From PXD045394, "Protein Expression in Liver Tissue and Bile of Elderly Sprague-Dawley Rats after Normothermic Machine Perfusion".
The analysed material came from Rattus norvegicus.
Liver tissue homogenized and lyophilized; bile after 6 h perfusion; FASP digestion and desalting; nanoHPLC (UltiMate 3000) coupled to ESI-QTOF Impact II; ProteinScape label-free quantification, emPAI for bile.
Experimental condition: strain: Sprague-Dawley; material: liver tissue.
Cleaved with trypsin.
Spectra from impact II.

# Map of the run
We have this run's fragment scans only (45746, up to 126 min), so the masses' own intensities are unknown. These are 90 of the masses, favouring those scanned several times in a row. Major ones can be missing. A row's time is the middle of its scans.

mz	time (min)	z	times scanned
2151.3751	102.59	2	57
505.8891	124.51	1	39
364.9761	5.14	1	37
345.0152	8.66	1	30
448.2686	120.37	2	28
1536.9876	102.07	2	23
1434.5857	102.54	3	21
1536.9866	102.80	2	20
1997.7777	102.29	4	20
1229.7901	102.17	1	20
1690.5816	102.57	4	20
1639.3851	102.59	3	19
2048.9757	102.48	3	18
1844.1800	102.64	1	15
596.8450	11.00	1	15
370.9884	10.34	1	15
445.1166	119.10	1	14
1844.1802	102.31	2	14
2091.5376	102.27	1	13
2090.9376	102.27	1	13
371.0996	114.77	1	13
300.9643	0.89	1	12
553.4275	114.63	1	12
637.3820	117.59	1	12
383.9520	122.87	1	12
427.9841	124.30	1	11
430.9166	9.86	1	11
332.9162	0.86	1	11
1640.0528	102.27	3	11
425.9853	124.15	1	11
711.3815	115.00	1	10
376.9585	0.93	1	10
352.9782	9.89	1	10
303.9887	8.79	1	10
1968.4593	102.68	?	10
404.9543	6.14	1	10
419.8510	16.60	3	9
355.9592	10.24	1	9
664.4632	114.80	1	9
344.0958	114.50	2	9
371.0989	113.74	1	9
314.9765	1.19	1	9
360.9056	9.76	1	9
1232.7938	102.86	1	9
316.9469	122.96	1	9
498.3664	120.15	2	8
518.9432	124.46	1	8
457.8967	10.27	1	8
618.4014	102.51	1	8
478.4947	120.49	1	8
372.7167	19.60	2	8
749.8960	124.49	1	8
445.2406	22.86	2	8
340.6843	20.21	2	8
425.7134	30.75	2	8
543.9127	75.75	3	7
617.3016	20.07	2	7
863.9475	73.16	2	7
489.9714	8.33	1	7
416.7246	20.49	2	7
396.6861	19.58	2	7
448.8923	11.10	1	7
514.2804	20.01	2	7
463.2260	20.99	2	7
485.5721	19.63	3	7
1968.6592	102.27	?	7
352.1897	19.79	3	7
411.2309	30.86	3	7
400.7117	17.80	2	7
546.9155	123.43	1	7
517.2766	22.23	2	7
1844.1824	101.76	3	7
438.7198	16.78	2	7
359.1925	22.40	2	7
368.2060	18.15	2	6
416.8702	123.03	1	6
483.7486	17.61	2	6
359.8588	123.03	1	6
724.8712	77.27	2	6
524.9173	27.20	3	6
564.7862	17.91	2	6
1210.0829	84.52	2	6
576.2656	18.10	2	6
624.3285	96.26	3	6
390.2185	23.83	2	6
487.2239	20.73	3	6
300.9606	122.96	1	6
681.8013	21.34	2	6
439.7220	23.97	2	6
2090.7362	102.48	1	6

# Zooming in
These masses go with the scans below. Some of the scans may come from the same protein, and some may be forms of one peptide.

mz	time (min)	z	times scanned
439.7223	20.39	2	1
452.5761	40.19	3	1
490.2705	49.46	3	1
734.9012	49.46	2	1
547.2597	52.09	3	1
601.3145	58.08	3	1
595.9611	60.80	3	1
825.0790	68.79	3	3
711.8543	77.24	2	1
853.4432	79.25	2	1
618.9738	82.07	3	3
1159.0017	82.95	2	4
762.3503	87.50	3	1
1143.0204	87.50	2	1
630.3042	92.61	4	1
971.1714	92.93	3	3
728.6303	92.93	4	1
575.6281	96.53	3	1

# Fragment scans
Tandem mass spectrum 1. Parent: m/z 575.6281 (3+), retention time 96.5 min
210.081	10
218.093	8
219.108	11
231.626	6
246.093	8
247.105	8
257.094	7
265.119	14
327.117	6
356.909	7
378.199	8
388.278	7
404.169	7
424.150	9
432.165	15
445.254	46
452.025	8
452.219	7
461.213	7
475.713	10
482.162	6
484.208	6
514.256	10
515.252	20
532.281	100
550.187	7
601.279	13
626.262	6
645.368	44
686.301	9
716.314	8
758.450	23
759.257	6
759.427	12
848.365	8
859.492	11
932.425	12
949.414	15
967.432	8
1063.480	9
First choice: MNWTGLYTLLSGVNR
Certainty: very strong, 99%
Could also be: none close
Protein: Gap junction beta-1 protein (Gjb1, P08033)
Marked peaks: {"y5": 532.281, "y4": 445.254, "y6": 645.368, "y7": 758.450, "y5-NH3": 515.252, "b3": 432.165, "b8-H2O": 949.414, "int YT": 265.119, "y8": 859.492, "b6-NH3": 686.301, "b9-NH3": 1063.480, "b7-H2O": 848.365, "a2": 218.093, "int LYT": 378.199, "b8": 967.432, "int YT-H2O": 247.105, "b2": 246.093, "a3": 404.169}

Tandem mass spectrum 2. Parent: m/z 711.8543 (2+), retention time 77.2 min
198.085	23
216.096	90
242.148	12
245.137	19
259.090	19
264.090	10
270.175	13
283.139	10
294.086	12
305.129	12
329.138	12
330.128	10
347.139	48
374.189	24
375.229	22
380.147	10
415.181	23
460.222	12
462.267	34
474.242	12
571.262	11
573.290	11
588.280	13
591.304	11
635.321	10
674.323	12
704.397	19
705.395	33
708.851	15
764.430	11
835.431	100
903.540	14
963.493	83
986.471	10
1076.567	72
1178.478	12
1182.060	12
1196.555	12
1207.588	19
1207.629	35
First choice: SQMLQMLESSLR
Certainty: very strong, 99%
Could also be: none close
Protein: Glycine N-acyltransferase-like protein (Glyatl1, B1H250)
Marked peaks: {"y7": 835.431, "b2": 216.096, "y8": 963.493, "y9": 1076.567, "b3": 347.139, "y10": 1207.629, "y4": 462.267, "b2-H2O": 198.085, "y3": 375.229, "y6": 704.397, "b5": 588.280, "b4": 460.222, "int LQ": 242.148, "y5": 591.304, "b5-NH3": 571.262, "y5-H2O": 573.290}

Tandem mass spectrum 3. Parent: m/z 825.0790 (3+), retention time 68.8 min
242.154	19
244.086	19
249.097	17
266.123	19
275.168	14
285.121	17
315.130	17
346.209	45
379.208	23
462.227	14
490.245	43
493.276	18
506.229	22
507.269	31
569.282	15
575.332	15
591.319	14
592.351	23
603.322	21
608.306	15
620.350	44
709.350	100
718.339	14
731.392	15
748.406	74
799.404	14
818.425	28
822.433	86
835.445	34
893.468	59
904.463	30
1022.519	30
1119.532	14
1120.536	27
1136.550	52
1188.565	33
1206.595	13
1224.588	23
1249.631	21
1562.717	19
First choice: QHLQIQSSQSSLNEAITDFAAGK
Certainty: very strong, 99%
Could also be: none close
Protein: Glycine N-acyltransferase-like protein (Glyatl1, B1H250)
Marked peaks: {"y7": 709.350, "y8": 822.433, "b6": 748.406, "y9": 893.468, "y11": 1136.550, "y4": 346.209, "b5": 620.350, "b4-NH3": 490.245, "b7": 835.445, "b4": 507.269, "b8-H2O": 904.463, "y10": 1022.519, "b7-NH3": 818.425, "b10-NH3": 1120.536, "b11": 1224.588, "a5": 592.351, "b3": 379.208, "y12": 1249.631, "b5-NH3": 603.322, "b2": 266.123, "y5": 493.276, "b2-NH3": 249.097, "int NEA": 315.130, "b10++": 569.282, "y6": 608.306, "b6-NH3": 731.392, "b10-H2O": 1119.532, "y3": 275.168, "b11-H2O": 1206.595}

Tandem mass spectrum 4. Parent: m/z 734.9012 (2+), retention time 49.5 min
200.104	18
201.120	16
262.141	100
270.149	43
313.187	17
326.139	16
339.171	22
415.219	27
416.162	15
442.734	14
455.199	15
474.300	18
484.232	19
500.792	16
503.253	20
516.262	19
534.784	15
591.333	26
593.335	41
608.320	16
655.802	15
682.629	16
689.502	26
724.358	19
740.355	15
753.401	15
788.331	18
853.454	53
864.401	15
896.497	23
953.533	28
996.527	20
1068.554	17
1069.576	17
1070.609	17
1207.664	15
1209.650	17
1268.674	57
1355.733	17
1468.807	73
First choice: LSSLDVTHAALVDK
Certainty: very strong, 99%
Could also be: none close
Protein: Glycine N-acyltransferase-like protein (Glyatl1, B1H250)
Marked peaks: {"y2": 262.141, "y12": 1268.674, "b8": 853.454, "b3-H2O": 270.149, "y9": 953.533, "int SLDV": 415.219, "y11++": 591.333, "b5": 516.262, "y4": 474.300, "y13": 1355.733, "y10": 1068.554, "b2": 201.120, "y10++": 534.784, "b12": 1207.664}

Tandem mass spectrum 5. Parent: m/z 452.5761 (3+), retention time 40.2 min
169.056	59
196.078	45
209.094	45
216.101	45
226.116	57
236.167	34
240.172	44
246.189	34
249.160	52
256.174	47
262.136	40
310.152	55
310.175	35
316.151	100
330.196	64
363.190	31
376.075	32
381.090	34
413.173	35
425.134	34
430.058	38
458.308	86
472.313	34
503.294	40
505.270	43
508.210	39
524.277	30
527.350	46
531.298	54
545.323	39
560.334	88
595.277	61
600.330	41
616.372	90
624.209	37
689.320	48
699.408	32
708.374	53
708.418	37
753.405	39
First choice: SSLDVTHAALVDK
Certainty: weak, 50%
Could also be: none close
Protein: Glycine N-acyltransferase-like protein (Glyatl1, B1H250), if the peptide is right
Marked peaks: {"y6": 616.372, "y2": 262.136, "y5": 545.323}

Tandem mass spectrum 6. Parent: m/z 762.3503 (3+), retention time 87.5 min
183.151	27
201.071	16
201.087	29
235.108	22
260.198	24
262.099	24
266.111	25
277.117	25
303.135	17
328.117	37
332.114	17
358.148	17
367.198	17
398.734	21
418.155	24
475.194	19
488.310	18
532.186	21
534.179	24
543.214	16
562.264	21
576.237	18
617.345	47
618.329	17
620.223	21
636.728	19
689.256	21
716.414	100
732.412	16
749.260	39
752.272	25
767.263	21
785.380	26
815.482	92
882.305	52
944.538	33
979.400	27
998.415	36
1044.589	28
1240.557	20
First choice: DFSDSSQDPDFTQVVELDLK
Certainty: strong, 90%
Could also be: none close
Protein: Cytoplasmic aconitate hydratase (Aco1, Q63270)
Marked peaks: {"y6": 716.414, "y7": 815.482, "b8": 882.305, "y5": 617.345, "b7-H2O": 749.260, "y9": 1044.589, "int DSSQ": 418.155, "y2": 260.198, "b5-H2O": 534.179, "a2": 235.108, "y4": 488.310}

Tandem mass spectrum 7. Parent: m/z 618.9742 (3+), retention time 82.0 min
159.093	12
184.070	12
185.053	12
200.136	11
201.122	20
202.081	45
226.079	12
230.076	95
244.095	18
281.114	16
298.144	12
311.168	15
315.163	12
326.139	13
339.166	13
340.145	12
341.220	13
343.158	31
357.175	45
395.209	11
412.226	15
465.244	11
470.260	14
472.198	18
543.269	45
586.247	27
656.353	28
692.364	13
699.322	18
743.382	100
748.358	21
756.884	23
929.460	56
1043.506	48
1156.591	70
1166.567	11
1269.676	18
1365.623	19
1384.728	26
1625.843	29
First choice: NDIENILNWSIMQHK
Certainty: very strong, 99%
Could also be: none close
Protein: Cytoplasmic aconitate hydratase (Aco1, Q63270)
Marked peaks: {"y6": 743.382, "b2": 230.076, "y9": 1156.591, "y7": 929.460, "y8": 1043.506, "int IEN": 357.175, "y4": 543.269, "a2": 202.081, "b3": 343.158, "y13": 1625.843, "y5": 656.353, "b5": 586.247, "y12++": 756.884, "y12-NH3++": 748.358, "int SI": 201.122, "b6": 699.322, "y10": 1269.676, "b4": 472.198, "y3": 412.226, "int IENI": 470.260, "int NIL": 341.220, "b3-NH3": 326.139, "int IEN-H2O": 339.166, "y11++": 692.364, "immonium W": 159.093, "a3": 315.163, "y3-NH3": 395.209, "y7++": 465.244}

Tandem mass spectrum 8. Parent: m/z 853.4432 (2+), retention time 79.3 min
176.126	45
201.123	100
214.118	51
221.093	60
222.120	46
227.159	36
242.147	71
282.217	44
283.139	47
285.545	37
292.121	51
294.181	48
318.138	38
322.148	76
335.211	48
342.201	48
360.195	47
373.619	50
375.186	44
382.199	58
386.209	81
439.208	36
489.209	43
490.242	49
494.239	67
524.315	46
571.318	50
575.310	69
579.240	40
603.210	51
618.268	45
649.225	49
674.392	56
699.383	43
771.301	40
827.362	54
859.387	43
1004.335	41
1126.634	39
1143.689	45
First choice: VEFFGPGVAQLSIADR
Certainty: weak, 55%
Could also be: none close
Protein: Cytoplasmic aconitate hydratase (Aco1, Q63270), if the peptide is right
Marked peaks: {"a2": 201.123, "y6": 674.392, "y11": 1126.634}

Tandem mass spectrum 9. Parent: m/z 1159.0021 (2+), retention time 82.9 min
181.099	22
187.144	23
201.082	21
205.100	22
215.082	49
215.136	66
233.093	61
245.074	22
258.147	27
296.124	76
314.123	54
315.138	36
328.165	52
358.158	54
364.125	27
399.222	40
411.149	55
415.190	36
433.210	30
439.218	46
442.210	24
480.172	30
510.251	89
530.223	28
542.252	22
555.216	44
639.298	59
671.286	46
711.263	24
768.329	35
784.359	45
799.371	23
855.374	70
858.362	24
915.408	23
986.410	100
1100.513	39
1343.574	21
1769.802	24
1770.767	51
First choice: MTLSDPSELDELMSEEAYEK
Certainty: very strong, 99%
Could also be: none close
Protein: Glycine cleavage system H protein, mitochondrial (Gcsh, Q5I0P2)
Marked peaks: {"y8": 986.410, "y4": 510.251, "y7": 855.374, "b2": 233.093, "y5": 639.298, "int ELD": 358.158, "b3-H2O": 328.165, "b2-H2O": 215.082, "int PSELDE": 671.286, "y3": 439.218, "y13-H2O++": 784.359, "y6": 768.329, "b4": 433.210, "b5-H2O": 530.223, "y2-H2O": 258.147, "y15": 1769.802, "a2": 205.100, "y11": 1343.574}

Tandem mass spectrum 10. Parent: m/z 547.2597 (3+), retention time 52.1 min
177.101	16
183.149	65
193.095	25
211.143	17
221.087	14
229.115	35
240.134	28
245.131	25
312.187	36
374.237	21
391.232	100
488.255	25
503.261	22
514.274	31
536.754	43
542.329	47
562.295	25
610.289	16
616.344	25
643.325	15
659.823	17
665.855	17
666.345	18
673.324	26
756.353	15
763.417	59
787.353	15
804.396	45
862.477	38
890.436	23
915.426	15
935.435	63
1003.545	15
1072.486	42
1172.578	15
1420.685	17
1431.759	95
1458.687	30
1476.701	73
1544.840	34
First choice: YGTVFHMNQGNPFK
Certainty: very strong, 99%
Could also be: none close
Protein: Glycine N-acyltransferase-like protein (Glyatl1, B1H250)
Marked peaks: {"y3": 391.232, "y13": 1476.701, "y8": 935.435, "y7": 804.396, "y9++": 536.754, "y9": 1072.486, "y13-H2O": 1458.687, "y6-NH3": 673.324, "a2": 193.095, "y5": 562.295, "y11++": 659.823, "y10++": 610.289}

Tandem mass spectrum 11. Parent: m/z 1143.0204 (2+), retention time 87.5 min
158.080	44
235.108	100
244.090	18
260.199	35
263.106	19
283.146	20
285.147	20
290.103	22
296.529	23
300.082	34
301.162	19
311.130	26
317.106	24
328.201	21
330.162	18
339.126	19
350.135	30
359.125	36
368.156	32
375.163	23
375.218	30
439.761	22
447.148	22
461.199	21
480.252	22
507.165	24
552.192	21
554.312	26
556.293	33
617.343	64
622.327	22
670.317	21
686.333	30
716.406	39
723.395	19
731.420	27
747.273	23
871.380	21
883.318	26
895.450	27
Same neutral mass as scan 6, in a different charge state and at about the same time. Shared peaks include scan 6's y2, y5 and y6.
First choice: DFSDSSQDPDFTQVVELDLK
Certainty: strong, 90%
Could also be: none close
Protein: Cytoplasmic aconitate hydratase (Aco1, Q63270)
Marked peaks: {"a2": 235.108, "y5": 617.343, "y6": 716.406, "y2": 260.199, "y3": 375.218, "b3": 350.135, "b4-H2O": 447.148, "int PDFT": 461.199, "b5": 552.192, "b2": 263.106}

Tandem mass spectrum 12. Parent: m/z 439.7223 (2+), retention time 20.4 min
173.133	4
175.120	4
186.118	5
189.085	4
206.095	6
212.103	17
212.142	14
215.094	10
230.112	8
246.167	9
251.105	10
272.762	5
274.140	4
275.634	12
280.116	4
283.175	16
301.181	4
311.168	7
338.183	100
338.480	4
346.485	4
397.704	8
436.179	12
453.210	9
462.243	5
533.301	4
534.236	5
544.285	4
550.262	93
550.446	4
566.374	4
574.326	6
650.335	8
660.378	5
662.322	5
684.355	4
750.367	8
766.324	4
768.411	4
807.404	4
First choice: AGTVPDYR
Certainty: very strong, 99%
Could also be: none close
Protein: Glycine N-acyltransferase-like protein (Glyatl1, B1H250)
Marked peaks: {"y2": 338.183, "y4": 550.262, "b3-H2O": 212.103, "y4++": 275.634, "y3-NH3": 436.179, "y3": 453.210, "y6": 750.367, "b3": 230.112, "b4-H2O": 311.168, "y7": 807.404, "y1": 175.120}

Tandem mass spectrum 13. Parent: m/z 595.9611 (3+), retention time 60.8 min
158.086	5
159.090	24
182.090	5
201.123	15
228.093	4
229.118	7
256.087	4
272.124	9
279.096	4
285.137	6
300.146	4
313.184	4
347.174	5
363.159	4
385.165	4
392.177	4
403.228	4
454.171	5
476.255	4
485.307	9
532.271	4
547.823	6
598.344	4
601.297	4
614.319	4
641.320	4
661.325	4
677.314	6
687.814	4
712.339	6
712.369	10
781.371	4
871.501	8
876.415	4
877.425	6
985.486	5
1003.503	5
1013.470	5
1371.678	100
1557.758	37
First choice: DIWPTRDEIQEVER
Certainty: strong, 90%
Could also be: none close
Protein: Cytoplasmic aconitate hydratase (Aco1, Q63270)
Marked peaks: {"y11": 1371.678, "y12": 1557.758, "immonium W": 159.090, "a2": 201.123, "b2": 229.118, "b8": 1013.470, "y3": 403.228, "y4": 532.271}

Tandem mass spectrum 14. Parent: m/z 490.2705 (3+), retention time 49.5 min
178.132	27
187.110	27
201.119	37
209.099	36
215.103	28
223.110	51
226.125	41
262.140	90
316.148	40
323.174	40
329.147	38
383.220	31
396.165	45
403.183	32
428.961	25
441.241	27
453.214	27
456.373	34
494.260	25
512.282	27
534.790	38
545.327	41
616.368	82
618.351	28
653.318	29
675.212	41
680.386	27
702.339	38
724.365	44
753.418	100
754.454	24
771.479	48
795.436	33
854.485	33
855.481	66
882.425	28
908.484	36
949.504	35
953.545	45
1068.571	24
The same neutral mass as scan 4, in a different charge state and at about the same time. Shared peaks include that scan's y2, y9, y10 and y10++.
First choice: LSSLDVTHAALVDK
Certainty: very strong, 99%
Could also be: none close
Protein: Glycine N-acyltransferase-like protein (Glyatl1, B1H250)
Marked peaks: {"y2": 262.140, "y6": 616.368, "y9": 953.545, "y5": 545.327, "y10++": 534.790, "y8": 854.485, "int SSLD": 403.183, "int DVTH": 453.214, "y10": 1068.571}

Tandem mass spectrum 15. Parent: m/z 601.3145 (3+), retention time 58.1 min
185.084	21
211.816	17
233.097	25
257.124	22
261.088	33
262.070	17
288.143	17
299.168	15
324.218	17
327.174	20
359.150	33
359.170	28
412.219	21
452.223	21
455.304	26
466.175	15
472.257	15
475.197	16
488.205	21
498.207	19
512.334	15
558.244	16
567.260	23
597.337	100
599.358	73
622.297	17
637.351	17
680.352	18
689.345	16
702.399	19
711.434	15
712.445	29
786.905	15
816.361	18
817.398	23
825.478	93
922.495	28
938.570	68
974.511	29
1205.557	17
First choice: NPFAHLAEPLDPAQPGK
Certainty: strong, 90%
Could also be: none close
Protein: Cytoplasmic aconitate hydratase (Aco1, Q63270)
Marked peaks: {"y6": 597.337, "b3": 359.170, "y9": 922.495, "b5": 567.260, "y4-NH3": 412.219, "b6": 680.352, "y6++": 299.168, "y15-H2O++": 786.905}

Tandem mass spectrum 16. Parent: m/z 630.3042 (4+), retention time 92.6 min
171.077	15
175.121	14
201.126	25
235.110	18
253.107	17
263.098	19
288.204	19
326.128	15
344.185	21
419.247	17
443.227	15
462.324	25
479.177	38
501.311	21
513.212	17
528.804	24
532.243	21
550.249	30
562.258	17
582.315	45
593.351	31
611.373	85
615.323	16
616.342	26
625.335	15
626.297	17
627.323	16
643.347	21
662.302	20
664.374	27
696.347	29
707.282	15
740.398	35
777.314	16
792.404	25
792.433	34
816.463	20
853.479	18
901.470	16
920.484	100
First choice: FDTDVELTYFHNGGILNYMIR
Certainty: strong, 90%
Could also be: none close
Protein: Cytoplasmic aconitate hydratase (Aco1, Q63270)
Marked peaks: {"y4": 582.315, "b4": 479.177, "y5": 696.347, "y6-NH3": 792.404, "y2": 288.204, "b2": 263.098, "a2": 235.110, "y3": 419.247, "b6": 707.282, "y1": 175.121}

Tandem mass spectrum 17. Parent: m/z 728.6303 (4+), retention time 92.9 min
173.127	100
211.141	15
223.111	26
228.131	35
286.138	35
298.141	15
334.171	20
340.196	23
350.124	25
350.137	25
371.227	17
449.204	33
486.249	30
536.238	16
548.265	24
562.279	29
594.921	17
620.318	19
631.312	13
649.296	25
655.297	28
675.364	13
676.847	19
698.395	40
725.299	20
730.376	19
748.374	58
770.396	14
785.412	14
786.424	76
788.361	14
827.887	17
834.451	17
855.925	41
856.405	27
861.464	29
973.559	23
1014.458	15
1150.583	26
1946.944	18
First choice: SIVDAYVLLNLGDSVTTDHISPAGNIAR
Certainty: strong, 90%
Could also be: none close
Protein: Cytoplasmic aconitate hydratase (Aco1, Q63270)
Marked peaks: {"a2": 173.127, "b7": 748.374, "y17++": 855.925, "y7": 698.395, "int VDA": 286.138, "b5": 486.249, "b8": 861.464, "y11": 1150.583, "int AYV": 334.171, "y13++": 676.847, "b7-H2O": 730.376, "y8": 785.412, "b6-H2O": 631.312}

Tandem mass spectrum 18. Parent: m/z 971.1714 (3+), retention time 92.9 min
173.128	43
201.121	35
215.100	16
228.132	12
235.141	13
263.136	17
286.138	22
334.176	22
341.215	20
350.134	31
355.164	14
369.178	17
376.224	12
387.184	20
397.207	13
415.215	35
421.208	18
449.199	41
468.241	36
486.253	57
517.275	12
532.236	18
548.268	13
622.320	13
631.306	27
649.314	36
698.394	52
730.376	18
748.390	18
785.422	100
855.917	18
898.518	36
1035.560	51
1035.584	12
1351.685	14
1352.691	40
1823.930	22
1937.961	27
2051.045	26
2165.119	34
Same neutral mass as scan 17, in a different charge state and at about the same time. The peaks in common include scan 17's b5, b7, y7, y8 and y17++.
First choice: SIVDAYVLLNLGDSVTTDHISPAGNIAR
Certainty: very strong, 99%
Could also be: none close
Protein: Cytoplasmic aconitate hydratase (Aco1, Q63270)
Marked peaks: {"y8": 785.422, "b5": 486.253, "y7": 698.394, "y10": 1035.560, "a2": 173.128, "int VDAY": 449.199, "y13": 1352.691, "b5-H2O": 468.241, "y9": 898.518, "b6": 649.314, "b2": 201.121, "b4": 415.215, "int DAY": 350.134, "b6-H2O": 631.306, "y19": 1937.961, "y20": 2051.045, "int VDA": 286.138, "y18": 1823.930, "int AYV": 334.176, "int LLN": 341.215, "b7-H2O": 730.376, "y17++": 855.917, "b7": 748.390, "int YV": 263.136, "int VD": 215.100, "int YV-CO": 235.141, "b4-H2O": 397.207, "int LN": 228.132, "int YVL": 376.224}

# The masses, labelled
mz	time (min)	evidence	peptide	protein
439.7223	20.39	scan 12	AGTVPDYR	Glyatl1
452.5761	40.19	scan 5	SSLDVTHAALVDK (uncertain)	Glyatl1, if the peptide is right
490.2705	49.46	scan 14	LSSLDVTHAALVDK	Glyatl1
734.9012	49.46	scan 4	LSSLDVTHAALVDK	Glyatl1
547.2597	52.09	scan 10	YGTVFHMNQGNPFK	Glyatl1
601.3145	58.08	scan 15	NPFAHLAEPLDPAQPGK	Aco1
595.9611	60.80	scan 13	DIWPTRDEIQEVER	Aco1
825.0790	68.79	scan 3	QHLQIQSSQSSLNEAITDFAAGK	Glyatl1
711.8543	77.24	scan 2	SQMLQMLESSLR	Glyatl1
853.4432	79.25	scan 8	VEFFGPGVAQLSIADR (uncertain)	Aco1, if the peptide is right
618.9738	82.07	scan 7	NDIENILNWSIMQHK	Aco1
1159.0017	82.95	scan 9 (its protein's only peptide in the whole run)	MTLSDPSELDELMSEEAYEK	Gcsh (rests on one peptide)
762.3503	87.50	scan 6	DFSDSSQDPDFTQVVELDLK	Aco1
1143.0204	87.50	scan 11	DFSDSSQDPDFTQVVELDLK	Aco1
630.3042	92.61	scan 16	FDTDVELTYFHNGGILNYMIR	Aco1
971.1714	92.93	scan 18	SIVDAYVLLNLGDSVTTDHISPAGNIAR	Aco1
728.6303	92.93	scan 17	SIVDAYVLLNLGDSVTTDHISPAGNIAR	Aco1
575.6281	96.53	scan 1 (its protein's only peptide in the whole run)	MNWTGLYTLLSGVNR	Gjb1 (rests on one peptide)

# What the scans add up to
- Scans 2, 3, 4, 10, 12 and 14: 5 peptides of Glycine N-acyltransferase-like protein (Glyatl1, B1H250). These scans cover residues 7-18, 28-41, 99-121, 170-183 and 231-238 of its 296 residues. Scan 5 may belong here too.
- Scans 6, 7, 11, 13, 15, 16, 17 and 18: 6 peptides of Cytoplasmic aconitate hydratase (Aco1, Q63270). These scans cover residues 3-19, 58-72, 345-364, 588-601, 661-688 and 865-885 of its 889 residues. Scan 8 may belong here too.